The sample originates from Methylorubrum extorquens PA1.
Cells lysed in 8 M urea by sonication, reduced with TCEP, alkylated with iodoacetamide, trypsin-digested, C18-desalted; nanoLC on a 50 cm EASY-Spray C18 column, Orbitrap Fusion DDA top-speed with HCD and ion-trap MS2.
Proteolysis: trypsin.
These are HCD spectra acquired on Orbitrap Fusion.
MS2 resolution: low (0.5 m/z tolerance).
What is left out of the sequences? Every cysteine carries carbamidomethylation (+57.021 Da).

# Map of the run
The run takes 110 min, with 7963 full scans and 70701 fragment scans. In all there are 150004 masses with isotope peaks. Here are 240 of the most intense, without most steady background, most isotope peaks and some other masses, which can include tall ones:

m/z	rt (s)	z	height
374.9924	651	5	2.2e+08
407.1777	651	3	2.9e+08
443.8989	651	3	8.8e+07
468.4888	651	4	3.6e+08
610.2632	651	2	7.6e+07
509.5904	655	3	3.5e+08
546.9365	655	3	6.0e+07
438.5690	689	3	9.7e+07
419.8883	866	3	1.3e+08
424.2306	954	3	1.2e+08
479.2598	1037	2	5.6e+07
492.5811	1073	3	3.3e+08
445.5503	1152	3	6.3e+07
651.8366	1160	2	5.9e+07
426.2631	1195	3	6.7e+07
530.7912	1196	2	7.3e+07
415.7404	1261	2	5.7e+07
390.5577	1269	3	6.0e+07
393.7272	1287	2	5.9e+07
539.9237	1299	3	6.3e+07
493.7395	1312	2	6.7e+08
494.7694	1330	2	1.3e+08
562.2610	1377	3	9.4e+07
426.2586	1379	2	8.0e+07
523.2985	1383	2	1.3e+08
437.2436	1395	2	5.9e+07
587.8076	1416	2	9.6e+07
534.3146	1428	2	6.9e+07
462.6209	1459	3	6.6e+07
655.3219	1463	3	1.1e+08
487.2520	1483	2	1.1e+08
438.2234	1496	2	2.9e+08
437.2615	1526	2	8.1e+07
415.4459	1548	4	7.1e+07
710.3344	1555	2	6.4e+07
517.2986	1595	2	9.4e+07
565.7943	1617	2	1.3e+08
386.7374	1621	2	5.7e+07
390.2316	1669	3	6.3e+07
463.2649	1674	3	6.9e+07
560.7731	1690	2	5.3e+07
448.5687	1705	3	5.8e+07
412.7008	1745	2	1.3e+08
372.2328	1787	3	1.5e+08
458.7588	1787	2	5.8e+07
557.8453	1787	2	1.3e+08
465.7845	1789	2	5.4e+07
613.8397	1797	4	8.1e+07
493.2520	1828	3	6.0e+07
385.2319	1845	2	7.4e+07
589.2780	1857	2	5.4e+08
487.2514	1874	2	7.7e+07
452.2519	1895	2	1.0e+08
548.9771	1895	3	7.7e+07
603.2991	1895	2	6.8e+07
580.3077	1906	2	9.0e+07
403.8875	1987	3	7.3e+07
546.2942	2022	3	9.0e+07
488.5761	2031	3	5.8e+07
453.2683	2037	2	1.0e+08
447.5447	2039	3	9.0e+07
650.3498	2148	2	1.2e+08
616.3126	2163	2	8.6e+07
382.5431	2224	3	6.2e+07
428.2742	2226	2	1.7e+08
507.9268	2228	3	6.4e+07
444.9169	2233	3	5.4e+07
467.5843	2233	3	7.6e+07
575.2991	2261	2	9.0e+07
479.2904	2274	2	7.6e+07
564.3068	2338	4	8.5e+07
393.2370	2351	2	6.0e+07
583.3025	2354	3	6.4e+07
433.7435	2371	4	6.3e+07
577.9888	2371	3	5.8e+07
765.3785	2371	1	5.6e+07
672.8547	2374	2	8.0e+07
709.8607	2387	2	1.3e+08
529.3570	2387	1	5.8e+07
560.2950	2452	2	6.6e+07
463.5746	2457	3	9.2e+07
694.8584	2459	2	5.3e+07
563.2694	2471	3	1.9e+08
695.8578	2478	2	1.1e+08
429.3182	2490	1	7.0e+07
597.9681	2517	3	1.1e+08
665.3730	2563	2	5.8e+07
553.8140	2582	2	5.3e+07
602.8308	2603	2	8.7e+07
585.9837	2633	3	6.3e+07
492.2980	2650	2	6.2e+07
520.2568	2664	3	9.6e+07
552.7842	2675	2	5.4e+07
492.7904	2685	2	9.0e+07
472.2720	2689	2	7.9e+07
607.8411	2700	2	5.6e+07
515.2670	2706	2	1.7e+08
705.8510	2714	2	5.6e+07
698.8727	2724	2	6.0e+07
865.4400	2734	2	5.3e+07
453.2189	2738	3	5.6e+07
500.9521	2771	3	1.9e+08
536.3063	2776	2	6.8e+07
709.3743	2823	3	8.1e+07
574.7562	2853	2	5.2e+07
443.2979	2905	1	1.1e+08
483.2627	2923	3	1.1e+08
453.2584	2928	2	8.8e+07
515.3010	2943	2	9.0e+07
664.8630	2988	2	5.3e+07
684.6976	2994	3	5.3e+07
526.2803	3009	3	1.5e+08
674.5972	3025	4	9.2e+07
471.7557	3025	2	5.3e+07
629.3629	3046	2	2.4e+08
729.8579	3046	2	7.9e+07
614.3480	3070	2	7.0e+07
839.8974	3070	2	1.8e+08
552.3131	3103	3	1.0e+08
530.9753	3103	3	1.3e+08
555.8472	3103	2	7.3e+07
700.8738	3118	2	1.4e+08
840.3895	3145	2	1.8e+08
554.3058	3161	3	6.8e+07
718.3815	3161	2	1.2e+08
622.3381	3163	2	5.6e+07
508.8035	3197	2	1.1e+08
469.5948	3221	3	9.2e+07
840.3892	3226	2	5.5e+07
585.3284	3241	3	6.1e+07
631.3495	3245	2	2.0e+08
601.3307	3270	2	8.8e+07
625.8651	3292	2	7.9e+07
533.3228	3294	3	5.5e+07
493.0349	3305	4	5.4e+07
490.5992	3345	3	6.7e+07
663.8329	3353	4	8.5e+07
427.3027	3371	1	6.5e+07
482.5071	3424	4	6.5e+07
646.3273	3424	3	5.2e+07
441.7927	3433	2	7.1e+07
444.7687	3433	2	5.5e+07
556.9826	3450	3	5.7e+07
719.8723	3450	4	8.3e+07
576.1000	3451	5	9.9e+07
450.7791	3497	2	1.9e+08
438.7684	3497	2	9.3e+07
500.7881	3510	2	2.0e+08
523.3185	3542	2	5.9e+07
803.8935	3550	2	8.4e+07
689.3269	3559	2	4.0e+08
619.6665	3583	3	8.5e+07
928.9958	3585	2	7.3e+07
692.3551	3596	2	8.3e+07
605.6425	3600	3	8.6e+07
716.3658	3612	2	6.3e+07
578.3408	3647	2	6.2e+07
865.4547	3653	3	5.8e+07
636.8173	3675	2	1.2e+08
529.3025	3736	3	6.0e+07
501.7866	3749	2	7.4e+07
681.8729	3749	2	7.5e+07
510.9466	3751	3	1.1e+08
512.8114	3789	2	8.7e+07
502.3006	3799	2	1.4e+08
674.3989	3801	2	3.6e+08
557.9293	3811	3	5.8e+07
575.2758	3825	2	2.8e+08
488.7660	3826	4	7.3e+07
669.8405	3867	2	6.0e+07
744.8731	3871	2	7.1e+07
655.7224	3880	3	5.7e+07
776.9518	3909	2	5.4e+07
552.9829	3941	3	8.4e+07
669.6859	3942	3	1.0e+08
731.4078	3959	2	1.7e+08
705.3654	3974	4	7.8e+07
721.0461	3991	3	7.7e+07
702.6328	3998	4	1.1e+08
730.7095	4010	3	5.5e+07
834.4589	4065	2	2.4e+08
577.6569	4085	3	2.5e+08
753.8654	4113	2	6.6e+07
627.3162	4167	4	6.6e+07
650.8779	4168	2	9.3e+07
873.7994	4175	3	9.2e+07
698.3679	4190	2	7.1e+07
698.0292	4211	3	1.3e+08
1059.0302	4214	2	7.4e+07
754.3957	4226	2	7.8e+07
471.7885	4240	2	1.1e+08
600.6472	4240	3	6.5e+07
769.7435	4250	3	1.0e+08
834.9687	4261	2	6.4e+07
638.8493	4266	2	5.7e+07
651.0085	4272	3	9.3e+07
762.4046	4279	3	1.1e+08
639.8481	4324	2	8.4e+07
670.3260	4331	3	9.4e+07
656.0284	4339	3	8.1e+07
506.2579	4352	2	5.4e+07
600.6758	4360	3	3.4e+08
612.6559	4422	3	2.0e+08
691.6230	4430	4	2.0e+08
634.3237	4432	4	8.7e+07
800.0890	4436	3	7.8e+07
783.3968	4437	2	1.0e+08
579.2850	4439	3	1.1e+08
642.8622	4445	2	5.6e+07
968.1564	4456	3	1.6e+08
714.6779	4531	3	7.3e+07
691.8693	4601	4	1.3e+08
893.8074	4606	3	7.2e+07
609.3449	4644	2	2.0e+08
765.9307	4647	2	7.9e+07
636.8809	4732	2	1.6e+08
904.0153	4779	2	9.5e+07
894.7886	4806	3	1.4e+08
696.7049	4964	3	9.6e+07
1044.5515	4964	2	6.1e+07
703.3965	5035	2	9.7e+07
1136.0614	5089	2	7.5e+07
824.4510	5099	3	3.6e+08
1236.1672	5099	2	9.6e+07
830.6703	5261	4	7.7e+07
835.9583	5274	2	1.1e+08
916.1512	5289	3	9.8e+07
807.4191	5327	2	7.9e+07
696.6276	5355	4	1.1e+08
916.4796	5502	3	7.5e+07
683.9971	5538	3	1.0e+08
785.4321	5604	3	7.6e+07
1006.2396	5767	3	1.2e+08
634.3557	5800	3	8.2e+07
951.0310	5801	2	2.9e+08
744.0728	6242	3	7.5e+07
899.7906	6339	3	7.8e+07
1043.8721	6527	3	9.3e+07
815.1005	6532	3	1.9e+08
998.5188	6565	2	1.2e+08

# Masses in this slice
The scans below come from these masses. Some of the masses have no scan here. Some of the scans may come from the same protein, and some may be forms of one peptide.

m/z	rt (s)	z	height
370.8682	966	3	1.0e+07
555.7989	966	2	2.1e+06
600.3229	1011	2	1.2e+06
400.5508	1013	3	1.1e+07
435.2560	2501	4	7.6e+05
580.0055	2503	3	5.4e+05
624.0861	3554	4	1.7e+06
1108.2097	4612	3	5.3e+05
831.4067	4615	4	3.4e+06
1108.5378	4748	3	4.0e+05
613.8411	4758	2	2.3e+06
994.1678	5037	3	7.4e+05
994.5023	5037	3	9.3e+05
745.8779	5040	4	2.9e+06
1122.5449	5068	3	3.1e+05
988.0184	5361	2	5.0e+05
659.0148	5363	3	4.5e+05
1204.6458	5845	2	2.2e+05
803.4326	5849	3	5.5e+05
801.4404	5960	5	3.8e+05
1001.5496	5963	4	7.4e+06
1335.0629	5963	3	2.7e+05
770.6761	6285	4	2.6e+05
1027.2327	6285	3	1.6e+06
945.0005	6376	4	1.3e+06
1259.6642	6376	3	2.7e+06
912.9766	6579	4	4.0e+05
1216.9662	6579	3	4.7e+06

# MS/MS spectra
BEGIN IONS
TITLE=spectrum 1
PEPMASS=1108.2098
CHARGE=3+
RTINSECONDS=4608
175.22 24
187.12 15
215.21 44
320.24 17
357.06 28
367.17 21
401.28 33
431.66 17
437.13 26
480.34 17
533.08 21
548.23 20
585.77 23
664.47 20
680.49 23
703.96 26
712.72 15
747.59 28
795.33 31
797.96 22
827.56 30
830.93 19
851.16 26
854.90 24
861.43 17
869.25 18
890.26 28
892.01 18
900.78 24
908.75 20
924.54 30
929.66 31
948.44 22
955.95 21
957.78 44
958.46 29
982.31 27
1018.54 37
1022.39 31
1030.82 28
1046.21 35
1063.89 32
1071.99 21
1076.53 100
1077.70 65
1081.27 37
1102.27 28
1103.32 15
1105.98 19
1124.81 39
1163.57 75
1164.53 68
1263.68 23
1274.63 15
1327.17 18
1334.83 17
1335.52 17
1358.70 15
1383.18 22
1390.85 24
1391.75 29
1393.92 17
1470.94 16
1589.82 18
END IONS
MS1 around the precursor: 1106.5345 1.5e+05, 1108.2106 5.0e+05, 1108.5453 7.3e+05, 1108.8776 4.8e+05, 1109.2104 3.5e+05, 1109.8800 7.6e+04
Candidate: EGQDLDKDKLTMTLETNGAVSPEDALAYAAR
Match confidence: good, 90%
Protein: a variant or close relative of DNA-directed RNA polymerase subunit alpha (rpoA, B7L0S5, Methylorubrum extorquens)
Ions assigned:
175.22	y_1
480.34	y_4
664.47	y_6
1076.53	y_10
1163.57	y_11
924.54	y_18^2
1046.21	y_29^3
187.12	b_2
795.33	b_14^2
1030.82	b_19^2
1390.85	y_26^2 or y_14
1102.27	precursor-H2O^3
1077.70	y_10+i
1164.53	y_11+i

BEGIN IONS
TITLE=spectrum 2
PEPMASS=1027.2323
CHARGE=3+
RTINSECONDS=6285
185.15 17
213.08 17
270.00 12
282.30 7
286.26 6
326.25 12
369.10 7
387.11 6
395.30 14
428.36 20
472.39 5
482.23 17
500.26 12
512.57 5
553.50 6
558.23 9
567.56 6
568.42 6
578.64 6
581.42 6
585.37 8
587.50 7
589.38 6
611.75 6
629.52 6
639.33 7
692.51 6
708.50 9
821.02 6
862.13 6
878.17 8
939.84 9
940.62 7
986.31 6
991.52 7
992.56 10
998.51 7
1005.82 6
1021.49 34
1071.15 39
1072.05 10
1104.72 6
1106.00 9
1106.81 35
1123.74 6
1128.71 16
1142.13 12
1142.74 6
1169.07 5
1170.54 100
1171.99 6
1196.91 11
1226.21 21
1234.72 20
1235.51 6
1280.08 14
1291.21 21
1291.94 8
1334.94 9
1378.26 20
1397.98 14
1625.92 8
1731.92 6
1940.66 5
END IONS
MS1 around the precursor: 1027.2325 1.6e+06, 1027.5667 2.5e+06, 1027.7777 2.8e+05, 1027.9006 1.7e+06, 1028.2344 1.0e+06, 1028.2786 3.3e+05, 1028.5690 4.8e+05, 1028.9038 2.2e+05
Candidate: VLLSSLQGAAVTSVQIDGVLHEFSSIPGVR
Match confidence: good, 90%
Protein: DNA-directed RNA polymerase subunit alpha (rpoA, B7L0S5, Methylorubrum extorquens)
Ions assigned:
428.36	y_4
991.52	y_9
1128.71	y_10
1397.98	y_13
1625.92	y_15
1106.00	y_21^2
1170.54	y_23^2
213.08	b_2
326.25	b_3
500.26	b_5
395.30	b_4-H2O
482.23	b_5-H2O
1123.74	b_12-NH3
185.15	a_2
472.39	a_5

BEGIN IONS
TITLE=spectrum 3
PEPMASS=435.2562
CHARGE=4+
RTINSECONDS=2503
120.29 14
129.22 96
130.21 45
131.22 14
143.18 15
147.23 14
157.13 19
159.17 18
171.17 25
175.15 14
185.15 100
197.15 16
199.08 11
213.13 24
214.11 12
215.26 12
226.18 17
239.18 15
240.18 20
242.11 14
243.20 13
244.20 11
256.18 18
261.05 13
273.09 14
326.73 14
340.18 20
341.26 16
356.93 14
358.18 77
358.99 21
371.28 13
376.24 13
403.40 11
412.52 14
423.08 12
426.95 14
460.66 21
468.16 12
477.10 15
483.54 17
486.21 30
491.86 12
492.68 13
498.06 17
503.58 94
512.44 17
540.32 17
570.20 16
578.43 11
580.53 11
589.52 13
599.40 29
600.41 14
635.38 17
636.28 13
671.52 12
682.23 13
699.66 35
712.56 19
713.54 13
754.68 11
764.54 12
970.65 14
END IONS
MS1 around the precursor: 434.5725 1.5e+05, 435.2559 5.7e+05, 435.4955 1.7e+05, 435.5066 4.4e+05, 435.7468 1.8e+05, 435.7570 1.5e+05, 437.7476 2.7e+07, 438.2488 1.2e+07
Candidate: VIQKNWQELIKPNK
Match confidence: firm, 99%
Protein: DNA-directed RNA polymerase subunit alpha (rpoA, B7L0S5, Methylorubrum extorquens)
Ions assigned:
147.23	y_1
261.05	y_2
358.18	y_3
486.21	y_4
599.40	y_5
712.56	y_6
578.43	y_9^2
635.38	y_10^2
699.66	y_11^2
213.13	b_2
570.20	b_9^2
129.22	y_1-H2O
340.18	y_3-H2O
185.15	a_2
159.17	W immonium
358.99	y_3+i
600.41	y_5+i

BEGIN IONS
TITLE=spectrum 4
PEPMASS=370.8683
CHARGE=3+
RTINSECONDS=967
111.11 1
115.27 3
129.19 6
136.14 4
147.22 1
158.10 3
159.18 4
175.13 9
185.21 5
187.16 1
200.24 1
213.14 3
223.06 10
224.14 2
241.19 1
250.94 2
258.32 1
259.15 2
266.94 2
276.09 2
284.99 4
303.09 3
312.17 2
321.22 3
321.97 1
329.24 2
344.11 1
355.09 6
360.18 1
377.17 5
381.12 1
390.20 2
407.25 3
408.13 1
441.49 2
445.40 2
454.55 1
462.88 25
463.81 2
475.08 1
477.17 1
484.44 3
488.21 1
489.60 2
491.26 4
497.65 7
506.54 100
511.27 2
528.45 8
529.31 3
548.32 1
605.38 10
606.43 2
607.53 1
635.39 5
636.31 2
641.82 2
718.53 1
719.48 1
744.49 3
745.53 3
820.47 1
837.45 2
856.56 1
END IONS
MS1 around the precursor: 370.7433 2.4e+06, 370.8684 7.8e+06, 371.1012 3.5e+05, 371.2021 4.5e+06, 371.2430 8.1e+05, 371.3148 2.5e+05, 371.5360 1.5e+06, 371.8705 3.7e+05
Candidate: VSYRVETTR
Match confidence: firm, 99%
Protein: DNA-directed RNA polymerase subunit alpha (rpoA, B7L0S5, Methylorubrum extorquens)
Ions assigned:
175.13	y_1
377.17	y_3
462.88	y_7^2
506.54	y_8^2
158.10	y_1-NH3
744.49	y_6-NH3
159.18	a_2
605.38	y_5 or b_5
136.14	Y immonium

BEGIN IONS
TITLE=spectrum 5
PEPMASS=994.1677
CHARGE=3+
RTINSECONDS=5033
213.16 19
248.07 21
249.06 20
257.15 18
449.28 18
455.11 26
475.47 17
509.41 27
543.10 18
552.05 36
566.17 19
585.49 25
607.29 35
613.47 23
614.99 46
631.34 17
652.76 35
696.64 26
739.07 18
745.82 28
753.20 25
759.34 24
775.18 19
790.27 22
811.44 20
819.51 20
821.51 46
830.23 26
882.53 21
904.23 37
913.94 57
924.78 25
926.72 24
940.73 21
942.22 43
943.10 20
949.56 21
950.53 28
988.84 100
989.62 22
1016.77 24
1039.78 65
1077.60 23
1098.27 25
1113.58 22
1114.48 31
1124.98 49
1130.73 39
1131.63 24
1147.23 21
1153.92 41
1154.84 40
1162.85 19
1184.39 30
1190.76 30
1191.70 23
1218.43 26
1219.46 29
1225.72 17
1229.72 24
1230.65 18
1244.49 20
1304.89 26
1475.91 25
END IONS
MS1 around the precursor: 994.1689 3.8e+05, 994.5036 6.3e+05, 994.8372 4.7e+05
Candidate: SANCLKNDNIVYIGDLIQKSEGEMLR
Match confidence: firm, 99%
Protein: DNA-directed RNA polymerase subunit alpha (rpoA, B7L0S5, Methylorubrum extorquens)
Ions assigned:
821.51	y_7
949.56	y_8
475.47	y_8^2
1077.60	y_9
1190.76	y_10
652.76	y_11^2
1475.91	y_13
1039.78	y_18^2
1153.92	y_20^2
1218.43	y_21^2
509.41	b_9^2
1130.73	b_10
566.17	b_10^2
1229.72	b_11
1016.77	b_18^2
1113.58	b_10-NH3
1131.63	b_10+i
1191.70	y_10+i
1230.65	b_11+i

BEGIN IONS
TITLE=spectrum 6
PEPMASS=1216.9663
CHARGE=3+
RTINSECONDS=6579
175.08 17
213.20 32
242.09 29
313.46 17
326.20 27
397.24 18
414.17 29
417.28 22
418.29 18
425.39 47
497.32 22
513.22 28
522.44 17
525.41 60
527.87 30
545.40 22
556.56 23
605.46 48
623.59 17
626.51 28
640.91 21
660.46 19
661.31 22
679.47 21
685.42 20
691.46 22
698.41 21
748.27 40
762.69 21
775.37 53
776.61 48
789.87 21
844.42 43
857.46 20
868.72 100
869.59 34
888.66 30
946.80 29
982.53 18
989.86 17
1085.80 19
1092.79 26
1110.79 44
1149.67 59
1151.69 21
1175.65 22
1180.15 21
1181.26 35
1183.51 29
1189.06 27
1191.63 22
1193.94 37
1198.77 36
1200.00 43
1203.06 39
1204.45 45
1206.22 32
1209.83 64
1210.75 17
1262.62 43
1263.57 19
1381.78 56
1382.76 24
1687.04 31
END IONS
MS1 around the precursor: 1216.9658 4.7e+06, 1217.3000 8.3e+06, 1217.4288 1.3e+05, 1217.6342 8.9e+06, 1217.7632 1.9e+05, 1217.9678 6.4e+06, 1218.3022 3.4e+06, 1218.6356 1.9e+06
Candidate: TGPGLVTAGDIGAVGDIQILNPDLVICTLDDGAEIR
Match confidence: firm, 99%
Protein: DNA-directed RNA polymerase subunit alpha (rpoA, B7L0S5, Methylorubrum extorquens)
Ions assigned:
175.08	y_1
417.28	y_3
545.40	y_5
660.46	y_6
775.37	y_7
888.66	y_8
989.86	y_9
1149.67	y_10
1262.62	y_11
1687.04	y_15
313.46	b_4
525.41	b_6
626.51	b_7
1110.79	b_13
1209.83	b_14
691.46	b_16^2
748.27	b_17^2
868.72	b_19^2
679.47	b_8-H2O
1092.79	b_13-H2O
1210.75	b_14+i
1263.57	y_11+i

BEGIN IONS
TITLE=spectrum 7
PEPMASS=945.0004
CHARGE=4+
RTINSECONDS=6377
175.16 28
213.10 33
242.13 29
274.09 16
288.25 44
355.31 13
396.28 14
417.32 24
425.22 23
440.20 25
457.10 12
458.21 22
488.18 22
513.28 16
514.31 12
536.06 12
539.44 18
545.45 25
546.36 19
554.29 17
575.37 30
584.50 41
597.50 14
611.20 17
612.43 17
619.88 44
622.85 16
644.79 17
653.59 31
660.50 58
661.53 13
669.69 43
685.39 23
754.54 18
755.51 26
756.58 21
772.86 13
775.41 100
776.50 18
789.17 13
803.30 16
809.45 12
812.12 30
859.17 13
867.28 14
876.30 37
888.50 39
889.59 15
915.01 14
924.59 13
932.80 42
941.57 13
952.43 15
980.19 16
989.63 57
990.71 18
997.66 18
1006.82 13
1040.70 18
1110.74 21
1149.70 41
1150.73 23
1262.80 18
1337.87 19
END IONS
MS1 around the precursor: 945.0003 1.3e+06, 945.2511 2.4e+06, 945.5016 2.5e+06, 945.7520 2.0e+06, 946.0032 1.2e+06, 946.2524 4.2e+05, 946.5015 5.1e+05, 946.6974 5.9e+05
Relative to scan 6, the neutral mass is about 128.10 Da heavier. The peaks in common include scan 6's y_3, y_5, y_6, y_7, y_8, y_9, y_10 and y_11. Shifted by that mass, divided by the ion's charge: that scan's b_6 to 653.59 (b_7 here), b_7 to 754.54 (b_8 here), b_14 to 1337.87 (b_15 here), b_16^2 to 755.51 (b_17^2 here), b_17^2 to 812.12 (b_18^2 here).
Candidate: KTGPGLVTAGDIGAVGDIQILNPDLVICTLDDGAEIR
Match confidence: firm, 99%
Protein: DNA-directed RNA polymerase subunit alpha (rpoA, B7L0S5, Methylorubrum extorquens)
Ions assigned:
175.16	y_1
288.25	y_2
417.32	y_3
488.18	y_4
545.45	y_5
660.50	y_6
775.41	y_7
888.50	y_8
989.63	y_9
1149.70	y_10
575.37	y_10^2
1262.80	y_11
554.29	b_6
653.59	b_7
754.54	b_8
997.66	b_11
1110.74	b_12
584.50	b_13^2
619.88	b_14^2
1337.87	b_15
669.69	b_15^2
755.51	b_17^2
812.12	b_18^2
876.30	b_19^2
932.80	b_20^2
213.10	b_2-NH3
980.19	b_21-H2O^2
661.53	y_6+i
776.50	y_7+i
889.59	y_8+i
990.71	y_9+i
1150.73	y_10+i

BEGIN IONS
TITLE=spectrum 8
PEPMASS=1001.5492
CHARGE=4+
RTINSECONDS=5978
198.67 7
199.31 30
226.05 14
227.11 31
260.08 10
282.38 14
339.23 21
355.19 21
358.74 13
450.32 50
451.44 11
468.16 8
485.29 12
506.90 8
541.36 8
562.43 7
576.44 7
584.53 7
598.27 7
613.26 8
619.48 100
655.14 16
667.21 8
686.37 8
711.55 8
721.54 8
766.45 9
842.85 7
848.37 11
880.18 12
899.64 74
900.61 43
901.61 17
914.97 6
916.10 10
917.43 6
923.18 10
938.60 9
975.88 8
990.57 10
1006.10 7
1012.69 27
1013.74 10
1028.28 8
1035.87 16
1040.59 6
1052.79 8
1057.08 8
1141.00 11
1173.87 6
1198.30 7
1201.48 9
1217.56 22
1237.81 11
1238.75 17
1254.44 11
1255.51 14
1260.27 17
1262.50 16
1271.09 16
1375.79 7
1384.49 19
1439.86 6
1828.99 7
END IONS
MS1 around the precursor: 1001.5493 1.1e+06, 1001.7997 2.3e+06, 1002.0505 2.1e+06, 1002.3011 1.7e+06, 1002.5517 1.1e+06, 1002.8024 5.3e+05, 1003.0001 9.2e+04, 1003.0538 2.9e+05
Candidate: IIQDQLQVFVNFEEPRKEEAAPLAPQLPFNPALLK
Match confidence: good, 90%
Protein: DNA-directed RNA polymerase subunit alpha (rpoA, B7L0S5, Methylorubrum extorquens)
Ions assigned:
260.08	y_2
541.36	y_5
899.64	y_8
450.32	y_8^2
1012.69	y_9
506.90	y_9^2
1237.81	y_11
619.48	y_11^2
227.11	b_2
355.19	b_3
598.27	b_5
938.60	b_8
923.18	b_24^3
1035.87	b_27^3
655.14	y_12^2 or y_6
900.61	y_8+i
1013.74	y_9+i

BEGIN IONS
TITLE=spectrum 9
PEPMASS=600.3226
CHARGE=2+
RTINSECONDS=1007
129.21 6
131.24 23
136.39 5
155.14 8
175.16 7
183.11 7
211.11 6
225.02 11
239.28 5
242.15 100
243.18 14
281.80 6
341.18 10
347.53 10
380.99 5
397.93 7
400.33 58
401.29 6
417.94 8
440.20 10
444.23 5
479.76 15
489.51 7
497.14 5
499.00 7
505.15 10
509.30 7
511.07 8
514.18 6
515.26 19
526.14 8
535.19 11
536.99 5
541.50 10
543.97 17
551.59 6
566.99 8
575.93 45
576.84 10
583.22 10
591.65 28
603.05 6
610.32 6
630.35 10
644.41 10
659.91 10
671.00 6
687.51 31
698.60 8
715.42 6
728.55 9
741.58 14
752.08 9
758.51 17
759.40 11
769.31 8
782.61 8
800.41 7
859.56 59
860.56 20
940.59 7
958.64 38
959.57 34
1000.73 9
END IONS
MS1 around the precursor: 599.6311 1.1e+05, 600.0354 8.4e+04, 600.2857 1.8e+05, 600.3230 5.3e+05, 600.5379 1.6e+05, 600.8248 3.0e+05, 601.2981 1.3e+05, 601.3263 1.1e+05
Candidate: LQVTAGDDPKR
Match confidence: firm, 99%
Protein: DNA-directed RNA polymerase subunit alpha (rpoA, B7L0S5, Methylorubrum extorquens)
Ions assigned:
175.16	y_1
400.33	y_3
515.26	y_4
630.35	y_5
687.51	y_6
758.51	y_7
859.56	y_8
958.64	y_9
479.76	y_9^2
543.97	y_10^2
242.15	b_2
341.18	b_3
800.41	b_8
940.59	y_9-H2O
225.02	b_2-NH3
782.61	b_8-H2O
591.65	precursor-H2O^2
401.29	y_3+i
860.56	y_8+i

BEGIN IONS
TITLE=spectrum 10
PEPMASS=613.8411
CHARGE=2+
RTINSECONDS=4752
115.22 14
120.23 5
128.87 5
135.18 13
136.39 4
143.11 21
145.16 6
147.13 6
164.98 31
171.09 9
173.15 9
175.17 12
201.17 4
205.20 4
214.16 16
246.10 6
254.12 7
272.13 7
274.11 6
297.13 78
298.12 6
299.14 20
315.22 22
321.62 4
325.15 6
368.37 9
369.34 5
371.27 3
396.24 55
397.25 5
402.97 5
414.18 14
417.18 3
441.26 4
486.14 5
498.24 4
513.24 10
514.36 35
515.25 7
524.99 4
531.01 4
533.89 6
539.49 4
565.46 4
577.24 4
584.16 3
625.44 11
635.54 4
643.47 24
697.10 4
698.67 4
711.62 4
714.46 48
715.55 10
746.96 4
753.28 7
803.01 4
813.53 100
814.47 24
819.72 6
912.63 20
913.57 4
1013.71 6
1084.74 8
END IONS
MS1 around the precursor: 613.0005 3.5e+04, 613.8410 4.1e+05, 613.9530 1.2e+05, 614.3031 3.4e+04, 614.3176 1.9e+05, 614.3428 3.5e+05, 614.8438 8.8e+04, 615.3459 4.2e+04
Candidate: [Carbamyl]-VATVVAEPLER
Match confidence: good, 85%
Protein: DNA-directed RNA polymerase subunit alpha (rpoA, B7L0S5, Methylorubrum extorquens)
Ions assigned:
175.17	y_1
417.18	y_3
514.36	y_4
643.47	y_5
714.46	y_6
813.53	y_7
912.63	y_8
1013.71	y_9
1084.74	y_10
143.11	b_1
214.16	b_2
315.22	b_3
414.18	b_4
513.24	b_5
625.44	y_5-H2O
297.13	b_3-H2O
396.24	b_4-H2O
115.22	a_1
515.25	y_4+i
715.55	y_6+i
814.47	y_7+i
913.57	y_8+i

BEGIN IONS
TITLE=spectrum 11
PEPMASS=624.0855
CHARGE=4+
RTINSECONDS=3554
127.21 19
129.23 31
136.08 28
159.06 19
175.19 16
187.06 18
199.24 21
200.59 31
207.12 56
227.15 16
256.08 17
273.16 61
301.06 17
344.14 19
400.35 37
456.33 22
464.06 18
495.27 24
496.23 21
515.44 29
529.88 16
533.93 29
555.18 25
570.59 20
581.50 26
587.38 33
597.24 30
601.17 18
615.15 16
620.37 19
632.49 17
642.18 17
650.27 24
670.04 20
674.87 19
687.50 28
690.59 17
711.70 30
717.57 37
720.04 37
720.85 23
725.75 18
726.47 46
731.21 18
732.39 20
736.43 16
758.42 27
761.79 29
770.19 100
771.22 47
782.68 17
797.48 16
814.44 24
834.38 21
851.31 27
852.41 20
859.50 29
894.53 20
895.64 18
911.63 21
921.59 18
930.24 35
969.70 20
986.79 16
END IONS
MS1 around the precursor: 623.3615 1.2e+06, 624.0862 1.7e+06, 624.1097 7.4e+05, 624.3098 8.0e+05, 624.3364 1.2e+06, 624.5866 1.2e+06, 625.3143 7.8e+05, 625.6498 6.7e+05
Relative to scan 9, the neutral mass is about 1293.68 Da heavier. The peaks in common include that scan's y_1, y_3, y_4, y_6, y_7 and y_8.
Candidate: [Carbamyl]-NWQELIKPNKLQVTAGDDPKR
Match confidence: fair, 80%
Next best: NWQELIK[Carbamyl]PNKLQVTAGDDPKR (speculative, 5%)
Protein: DNA-directed RNA polymerase subunit alpha (rpoA, B7L0S5, Methylorubrum extorquens)
Ions assigned (first sequence):
175.19	y_1
400.35	y_3
515.44	y_4
687.50	y_6
758.42	y_7
859.50	y_8
770.19	y_14^2
834.38	y_15^2
717.57	y_19^3
344.14	b_2
159.06	W immonium

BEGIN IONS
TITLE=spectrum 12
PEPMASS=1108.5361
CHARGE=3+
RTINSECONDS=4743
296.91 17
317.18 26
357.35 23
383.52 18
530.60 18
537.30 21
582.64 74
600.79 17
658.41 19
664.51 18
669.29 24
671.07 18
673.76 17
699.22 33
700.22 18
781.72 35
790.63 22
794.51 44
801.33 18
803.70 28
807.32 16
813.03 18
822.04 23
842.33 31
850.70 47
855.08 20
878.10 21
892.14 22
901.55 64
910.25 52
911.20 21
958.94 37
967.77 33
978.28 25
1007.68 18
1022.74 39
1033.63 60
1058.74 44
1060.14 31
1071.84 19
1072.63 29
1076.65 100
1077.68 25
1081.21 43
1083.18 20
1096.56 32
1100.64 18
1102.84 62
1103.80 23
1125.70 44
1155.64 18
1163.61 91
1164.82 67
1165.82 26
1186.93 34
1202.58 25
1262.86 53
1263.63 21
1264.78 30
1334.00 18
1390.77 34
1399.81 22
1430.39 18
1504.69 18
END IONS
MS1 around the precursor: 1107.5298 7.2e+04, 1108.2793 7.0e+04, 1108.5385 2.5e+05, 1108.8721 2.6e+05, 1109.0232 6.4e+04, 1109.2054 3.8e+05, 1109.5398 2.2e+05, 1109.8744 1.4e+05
Relative to scan 1, the neutral mass is about 0.98 Da heavier. The peaks in common include scan 1's y_6, y_10 and y_11.
Candidate: EGQDLDKDKLTMTLETN[Deamidated]GAVSPEDALAYAAR
Match confidence: fair, 65%
Protein: a variant or close relative of DNA-directed RNA polymerase subunit alpha (rpoA, B7L0S5, Methylorubrum extorquens), if the peptide is right
Ions assigned:
317.18	y_3
664.51	y_6
850.70	y_8
1076.65	y_10
1163.61	y_11
582.64	y_11^2
1262.86	y_12
1390.77	y_14
658.41	b_6
901.55	b_8
910.25	b_16^2
967.77	b_17^2
1081.21	b_20^2
1504.69	b_28^2
1125.70	b_10-NH3
1022.74	b_19-H2O^2
1334.00	y_25^2 or y_13
1102.84	precursor-H2O^3
1077.68	y_10+i

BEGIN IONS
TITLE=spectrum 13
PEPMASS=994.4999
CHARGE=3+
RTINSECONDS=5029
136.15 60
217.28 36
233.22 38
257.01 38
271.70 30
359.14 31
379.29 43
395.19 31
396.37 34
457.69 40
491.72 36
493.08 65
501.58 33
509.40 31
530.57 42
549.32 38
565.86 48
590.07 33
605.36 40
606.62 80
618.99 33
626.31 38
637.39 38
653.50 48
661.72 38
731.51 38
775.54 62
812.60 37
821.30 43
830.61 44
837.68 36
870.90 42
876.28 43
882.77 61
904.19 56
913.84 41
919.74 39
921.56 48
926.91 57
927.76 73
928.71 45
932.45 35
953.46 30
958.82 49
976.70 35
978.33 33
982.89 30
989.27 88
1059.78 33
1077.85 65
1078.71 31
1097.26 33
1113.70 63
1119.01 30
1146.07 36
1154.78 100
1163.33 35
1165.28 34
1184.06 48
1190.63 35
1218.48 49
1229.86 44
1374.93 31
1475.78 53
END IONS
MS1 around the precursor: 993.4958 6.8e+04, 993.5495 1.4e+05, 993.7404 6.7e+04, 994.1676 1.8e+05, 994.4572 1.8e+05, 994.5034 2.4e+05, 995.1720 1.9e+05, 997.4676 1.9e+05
Candidate: SANCLKNDNIVYIGDLIQKSEGEMLR isolated at M+1
Match confidence: tentative, 60%
Next best: SANCLKN[Deamidated]DNIVYIGDLIQKSEGEMLR (speculative, 20%)
Protein: DNA-directed RNA polymerase subunit alpha (rpoA, B7L0S5, Methylorubrum extorquens), if the peptide is right
Ions assigned (first sequence):
605.36	y_5
821.30	y_7
1077.85	y_9
1190.63	y_10
1475.78	y_13
530.57	y_14^3
982.89	y_17^2
1097.26	y_19^2
1218.48	y_21^2
509.40	b_9^2
565.86	b_10^2
1229.86	b_11
136.15	Y immonium
1078.71	y_9+i

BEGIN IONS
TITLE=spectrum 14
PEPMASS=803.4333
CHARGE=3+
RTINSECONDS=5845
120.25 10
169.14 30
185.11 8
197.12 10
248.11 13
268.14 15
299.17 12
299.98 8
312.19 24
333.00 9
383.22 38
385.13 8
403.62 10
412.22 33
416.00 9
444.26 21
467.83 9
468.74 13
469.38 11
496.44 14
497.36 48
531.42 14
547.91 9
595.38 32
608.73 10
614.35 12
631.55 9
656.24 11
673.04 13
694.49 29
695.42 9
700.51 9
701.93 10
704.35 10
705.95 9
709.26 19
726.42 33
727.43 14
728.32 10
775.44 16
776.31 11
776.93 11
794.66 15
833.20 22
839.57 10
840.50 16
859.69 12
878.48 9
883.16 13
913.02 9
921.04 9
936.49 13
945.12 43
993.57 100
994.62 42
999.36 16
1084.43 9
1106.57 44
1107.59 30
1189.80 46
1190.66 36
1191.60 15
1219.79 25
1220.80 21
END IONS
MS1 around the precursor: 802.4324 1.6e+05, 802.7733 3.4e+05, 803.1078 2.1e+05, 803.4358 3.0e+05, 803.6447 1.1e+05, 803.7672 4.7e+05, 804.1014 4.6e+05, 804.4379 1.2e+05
Candidate: [Carbamyl]-NRPEDAPIGLIPVDALYSPVTK
Match confidence: tentative, 50%
Protein: DNA-directed RNA polymerase subunit alpha (rpoA, B7L0S5, Methylorubrum extorquens), if the peptide is right
Ions assigned:
248.11	y_2
444.26	y_4
531.42	y_5
694.49	y_6
878.48	y_8
1189.80	y_11
595.38	y_11^2
726.42	b_6
412.22	b_7^2
936.49	b_8
468.74	b_8^2
1106.57	b_10
1219.79	b_11
833.20	y_16-H2O^2
383.22	a_3
497.36	b_9^2 or y_9^2
993.57	y_9 or b_9
695.42	y_6+i
727.43	b_6+i
1107.59	b_10+i
1190.66	y_11+i
1220.80	b_11+i

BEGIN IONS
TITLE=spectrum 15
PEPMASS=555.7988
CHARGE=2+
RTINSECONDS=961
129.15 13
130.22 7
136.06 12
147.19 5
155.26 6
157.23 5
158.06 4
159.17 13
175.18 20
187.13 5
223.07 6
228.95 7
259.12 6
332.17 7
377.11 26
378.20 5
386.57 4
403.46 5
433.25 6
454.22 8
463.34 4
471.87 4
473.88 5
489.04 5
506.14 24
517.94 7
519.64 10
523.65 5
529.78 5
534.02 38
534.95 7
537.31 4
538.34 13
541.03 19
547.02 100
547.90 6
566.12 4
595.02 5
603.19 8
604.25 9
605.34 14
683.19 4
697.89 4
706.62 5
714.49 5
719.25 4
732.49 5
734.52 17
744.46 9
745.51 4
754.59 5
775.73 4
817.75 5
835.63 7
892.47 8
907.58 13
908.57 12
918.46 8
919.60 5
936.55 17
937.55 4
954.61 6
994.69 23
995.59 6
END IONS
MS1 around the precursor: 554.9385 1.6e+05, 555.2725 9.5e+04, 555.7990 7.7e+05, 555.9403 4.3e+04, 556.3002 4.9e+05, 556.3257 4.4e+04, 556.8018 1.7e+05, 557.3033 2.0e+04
Candidate: VSYRVETTR
Match confidence: firm, 99%
Protein: DNA-directed RNA polymerase subunit alpha (rpoA, B7L0S5, Methylorubrum extorquens)
Ions assigned:
175.18	y_1
377.11	y_3
187.13	b_2
734.52	b_6
835.63	b_7
936.55	b_8
259.12	y_2-NH3
744.46	y_6-NH3
907.58	y_7-NH3
332.17	b_3-H2O
918.46	b_8-H2O
159.17	a_2
506.14	y_4 or b_4
605.34	y_5 or b_5
547.02	precursor-H2O^2
136.06	Y immonium
378.20	y_3+i
745.51	y_6-NH3+i
937.55	b_8+i

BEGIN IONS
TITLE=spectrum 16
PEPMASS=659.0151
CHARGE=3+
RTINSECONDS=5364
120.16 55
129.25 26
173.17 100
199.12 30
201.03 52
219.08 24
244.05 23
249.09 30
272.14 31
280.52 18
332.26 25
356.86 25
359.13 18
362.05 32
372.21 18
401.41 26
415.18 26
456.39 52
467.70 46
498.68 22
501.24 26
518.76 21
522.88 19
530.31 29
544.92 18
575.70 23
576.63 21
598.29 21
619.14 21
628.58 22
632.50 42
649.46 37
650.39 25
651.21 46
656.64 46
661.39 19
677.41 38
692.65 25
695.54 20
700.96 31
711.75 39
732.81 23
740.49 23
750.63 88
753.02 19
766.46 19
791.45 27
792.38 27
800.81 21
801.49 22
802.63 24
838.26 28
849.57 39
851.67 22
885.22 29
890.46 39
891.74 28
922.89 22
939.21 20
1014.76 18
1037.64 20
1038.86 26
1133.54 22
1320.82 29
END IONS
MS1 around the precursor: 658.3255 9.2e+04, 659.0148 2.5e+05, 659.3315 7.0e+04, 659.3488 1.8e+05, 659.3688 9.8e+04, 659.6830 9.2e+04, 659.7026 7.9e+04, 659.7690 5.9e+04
Candidate: IIQDQLQVFVNFEEPR
Match confidence: firm, 99%
Protein: DNA-directed RNA polymerase subunit alpha (rpoA, B7L0S5, Methylorubrum extorquens)
Ions assigned:
272.14	y_2
401.41	y_3
530.31	y_4
677.41	y_5
791.45	y_6
890.46	y_7
1037.64	y_8
598.29	b_5
120.16	F immonium

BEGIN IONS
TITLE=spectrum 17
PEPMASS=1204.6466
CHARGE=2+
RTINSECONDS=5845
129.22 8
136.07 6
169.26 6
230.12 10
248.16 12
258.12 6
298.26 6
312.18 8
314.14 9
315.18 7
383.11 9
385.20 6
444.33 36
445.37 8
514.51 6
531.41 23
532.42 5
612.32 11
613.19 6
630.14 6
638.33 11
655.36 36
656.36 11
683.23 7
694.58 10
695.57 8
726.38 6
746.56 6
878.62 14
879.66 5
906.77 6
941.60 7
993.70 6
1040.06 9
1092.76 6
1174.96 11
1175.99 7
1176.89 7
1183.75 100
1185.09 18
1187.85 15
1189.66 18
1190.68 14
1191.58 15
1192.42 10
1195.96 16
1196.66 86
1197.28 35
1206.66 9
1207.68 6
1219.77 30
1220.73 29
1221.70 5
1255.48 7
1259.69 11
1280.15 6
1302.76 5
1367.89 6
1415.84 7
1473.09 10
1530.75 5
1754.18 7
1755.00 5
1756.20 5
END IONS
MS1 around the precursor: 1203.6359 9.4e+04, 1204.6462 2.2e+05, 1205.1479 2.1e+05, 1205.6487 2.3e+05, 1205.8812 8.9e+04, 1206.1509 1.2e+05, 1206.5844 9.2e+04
Candidate: [Carbamyl]-NRPEDAPIGLIPVDALYSPVTK
Match confidence: good, 85%
Protein: DNA-directed RNA polymerase subunit alpha (rpoA, B7L0S5, Methylorubrum extorquens)
Ions assigned:
248.16	y_2
444.33	y_4
531.41	y_5
694.58	y_6
878.62	y_8
1092.76	y_10
1189.66	y_11
1302.76	y_12
1473.09	y_14
1754.18	y_17
314.14	b_2
655.36	b_5
726.38	b_6
1219.77	b_11
1530.75	b_14
129.22	y_1-H2O
514.51	y_5-NH3
638.33	b_5-NH3
1195.96	precursor-H2O^2
136.07	Y immonium
445.37	y_4+i
532.42	y_5+i
656.36	b_5+i
879.66	y_8+i
1190.68	y_11+i
1220.73	b_11+i
1755.00	y_17+i

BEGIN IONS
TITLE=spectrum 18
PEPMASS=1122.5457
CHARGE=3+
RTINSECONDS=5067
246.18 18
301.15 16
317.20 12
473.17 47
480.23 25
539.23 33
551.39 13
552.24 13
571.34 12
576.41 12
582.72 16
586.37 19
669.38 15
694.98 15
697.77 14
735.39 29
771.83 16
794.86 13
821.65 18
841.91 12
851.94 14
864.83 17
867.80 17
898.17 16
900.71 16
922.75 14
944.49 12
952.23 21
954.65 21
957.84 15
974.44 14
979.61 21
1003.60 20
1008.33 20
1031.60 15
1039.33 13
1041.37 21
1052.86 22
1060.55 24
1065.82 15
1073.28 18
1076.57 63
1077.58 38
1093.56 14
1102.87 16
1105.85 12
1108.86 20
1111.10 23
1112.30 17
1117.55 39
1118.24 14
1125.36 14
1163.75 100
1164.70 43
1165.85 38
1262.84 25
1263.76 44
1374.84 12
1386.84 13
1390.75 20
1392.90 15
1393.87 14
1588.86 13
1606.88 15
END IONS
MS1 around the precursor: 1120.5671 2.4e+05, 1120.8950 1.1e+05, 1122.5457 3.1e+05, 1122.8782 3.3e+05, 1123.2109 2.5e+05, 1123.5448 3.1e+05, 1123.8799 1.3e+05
Candidate: [Carbamyl]-EGQDLDKDKLTMTLETNGAVSPEDALAYAAR
Match confidence: speculative, 30%
Protein: a variant or close relative of DNA-directed RNA polymerase subunit alpha (rpoA, B7L0S5, Methylorubrum extorquens), if the peptide is right
Ions assigned:
246.18	y_2
317.20	y_3
480.23	y_4
551.39	y_5
735.39	y_7
979.61	y_9
1076.57	y_10
539.23	y_10^2
1163.75	y_11
1262.84	y_12
867.80	y_17^2
473.17	b_4
586.37	b_5
944.49	b_8
1052.86	b_19^2
1390.75	y_14 or y_26^2
1077.58	y_10+i
1164.70	y_11+i

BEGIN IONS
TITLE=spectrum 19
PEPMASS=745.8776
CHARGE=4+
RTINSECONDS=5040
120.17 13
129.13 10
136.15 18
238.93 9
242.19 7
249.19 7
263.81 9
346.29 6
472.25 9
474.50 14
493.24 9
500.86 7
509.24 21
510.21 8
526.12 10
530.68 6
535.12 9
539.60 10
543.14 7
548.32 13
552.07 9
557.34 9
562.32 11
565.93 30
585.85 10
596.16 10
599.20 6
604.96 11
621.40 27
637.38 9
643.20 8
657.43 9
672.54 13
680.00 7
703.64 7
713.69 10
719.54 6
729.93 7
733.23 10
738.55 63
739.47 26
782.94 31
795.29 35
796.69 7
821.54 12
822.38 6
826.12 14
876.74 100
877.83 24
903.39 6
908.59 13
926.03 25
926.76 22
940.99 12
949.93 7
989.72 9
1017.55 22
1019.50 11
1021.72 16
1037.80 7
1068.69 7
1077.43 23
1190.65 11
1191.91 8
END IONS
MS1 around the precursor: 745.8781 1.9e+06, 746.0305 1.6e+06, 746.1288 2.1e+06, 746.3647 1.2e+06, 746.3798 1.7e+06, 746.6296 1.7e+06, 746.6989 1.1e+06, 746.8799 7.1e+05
Same neutral mass as scan 5, in a different charge state and at about the same time. The peaks in common include scan 5's b_9^2, b_10^2, y_7, y_9 and y_10.
Candidate: SANCLKNDNIVYIGDLIQKSEGEMLR
Match confidence: firm, 99%
Protein: DNA-directed RNA polymerase subunit alpha (rpoA, B7L0S5, Methylorubrum extorquens)
Ions assigned:
548.32	y_4
821.54	y_7
1077.43	y_9
1190.65	y_10
738.55	y_13^2
795.29	y_14^2
876.74	y_15^2
926.03	y_16^2
903.39	b_8
1017.55	b_9
509.24	b_9^2
565.93	b_10^2
136.15	Y immonium
822.38	y_7+i

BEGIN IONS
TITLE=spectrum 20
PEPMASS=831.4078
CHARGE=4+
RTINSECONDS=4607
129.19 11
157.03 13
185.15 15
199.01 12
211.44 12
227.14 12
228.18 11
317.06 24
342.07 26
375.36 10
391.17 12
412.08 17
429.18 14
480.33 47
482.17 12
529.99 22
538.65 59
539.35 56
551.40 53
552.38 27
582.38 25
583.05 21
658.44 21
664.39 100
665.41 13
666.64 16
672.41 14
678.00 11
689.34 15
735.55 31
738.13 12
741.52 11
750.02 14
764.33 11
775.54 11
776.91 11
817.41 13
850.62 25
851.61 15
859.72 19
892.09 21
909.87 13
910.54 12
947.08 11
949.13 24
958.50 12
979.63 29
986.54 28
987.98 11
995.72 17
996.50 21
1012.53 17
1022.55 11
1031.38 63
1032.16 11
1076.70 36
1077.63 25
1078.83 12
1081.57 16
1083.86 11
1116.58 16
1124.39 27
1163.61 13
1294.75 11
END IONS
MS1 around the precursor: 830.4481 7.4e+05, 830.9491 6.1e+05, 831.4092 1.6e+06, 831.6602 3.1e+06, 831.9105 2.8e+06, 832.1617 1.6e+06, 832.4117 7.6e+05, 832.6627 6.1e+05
The same neutral mass as scan 1, at another charge and at about the same time. The peaks in common include scan 1's y_4, y_10 and y_11.
Candidate: EGQDLDKDKLTMTLETNGAVSPEDALAYAAR
Match confidence: firm, 99%
Protein: a variant or close relative of DNA-directed RNA polymerase subunit alpha (rpoA, B7L0S5, Methylorubrum extorquens)
Ions assigned:
480.33	y_4
551.40	y_5
735.55	y_7
850.62	y_8
979.63	y_9
1076.70	y_10
1163.61	y_11
582.38	y_11^2
658.44	b_6
859.72	b_15^2
995.72	b_18^2
1031.38	b_19^2
1124.39	b_21^2
1294.75	b_24^2
1012.53	b_9-NH3
664.39	y_6 or b_18^3
851.61	y_8+i
1077.63	y_10+i

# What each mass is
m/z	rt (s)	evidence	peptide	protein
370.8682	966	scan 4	VSYRVETTR	rpoA
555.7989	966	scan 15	VSYRVETTR	rpoA
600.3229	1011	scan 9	LQVTAGDDPKR	rpoA
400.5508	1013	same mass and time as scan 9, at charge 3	LQVTAGDDPKR	rpoA
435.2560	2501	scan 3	VIQKNWQELIKPNK	rpoA
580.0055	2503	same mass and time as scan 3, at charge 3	VIQKNWQELIKPNK	rpoA
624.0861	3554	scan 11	[Carbamyl]-NWQELIKPNKLQVTAGDDPKR (site uncertain)	rpoA
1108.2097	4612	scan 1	EGQDLDKDKLTMTLETNGAVSPEDALAYAAR	a variant or close relative of rpoA
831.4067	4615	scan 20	EGQDLDKDKLTMTLETNGAVSPEDALAYAAR	a variant or close relative of rpoA
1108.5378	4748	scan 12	EGQDLDKDKLTMTLETN[Deamidated]GAVSPEDALAYAAR (uncertain)	a variant or close relative of rpoA, if the peptide is right
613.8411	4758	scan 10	[Carbamyl]-VATVVAEPLER	rpoA
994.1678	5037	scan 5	SANCLKNDNIVYIGDLIQKSEGEMLR	rpoA
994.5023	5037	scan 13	SANCLKNDNIVYIGDLIQKSEGEMLR isolated at M+1 (uncertain)	rpoA, if the peptide is right
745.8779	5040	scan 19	SANCLKNDNIVYIGDLIQKSEGEMLR	rpoA
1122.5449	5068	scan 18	[Carbamyl]-EGQDLDKDKLTMTLETNGAVSPEDALAYAAR (only a guess)	a variant or close relative of rpoA, if the peptide is right
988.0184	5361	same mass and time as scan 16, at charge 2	IIQDQLQVFVNFEEPR	rpoA
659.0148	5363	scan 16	IIQDQLQVFVNFEEPR	rpoA
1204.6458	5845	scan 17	[Carbamyl]-NRPEDAPIGLIPVDALYSPVTK	rpoA
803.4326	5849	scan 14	[Carbamyl]-NRPEDAPIGLIPVDALYSPVTK (only a guess)	rpoA, if the peptide is right
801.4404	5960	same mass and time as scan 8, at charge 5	IIQDQLQVFVNFEEPRKEEAAPLAPQLPFNPALLK	rpoA
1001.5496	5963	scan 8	IIQDQLQVFVNFEEPRKEEAAPLAPQLPFNPALLK	rpoA
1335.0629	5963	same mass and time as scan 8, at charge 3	IIQDQLQVFVNFEEPRKEEAAPLAPQLPFNPALLK	rpoA
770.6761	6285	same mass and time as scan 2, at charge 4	VLLSSLQGAAVTSVQIDGVLHEFSSIPGVR	rpoA
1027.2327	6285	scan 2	VLLSSLQGAAVTSVQIDGVLHEFSSIPGVR	rpoA
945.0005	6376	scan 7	KTGPGLVTAGDIGAVGDIQILNPDLVICTLDDGAEIR	rpoA
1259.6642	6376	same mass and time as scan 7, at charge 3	KTGPGLVTAGDIGAVGDIQILNPDLVICTLDDGAEIR	rpoA
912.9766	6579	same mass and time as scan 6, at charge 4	TGPGLVTAGDIGAVGDIQILNPDLVICTLDDGAEIR	rpoA
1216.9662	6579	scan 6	TGPGLVTAGDIGAVGDIQILNPDLVICTLDDGAEIR	rpoA

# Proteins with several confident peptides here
- Scans 1, 2, 3, 4, 5, 6, 7, 8, 9, 10, 11, 15, 16, 17, 19 and 20: 13 peptides of DNA-directed RNA polymerase subunit alpha (rpoA, B7L0S5, Methylorubrum extorquens) or of its close relatives. Scans 12, 13, 14 and 18 may belong here too.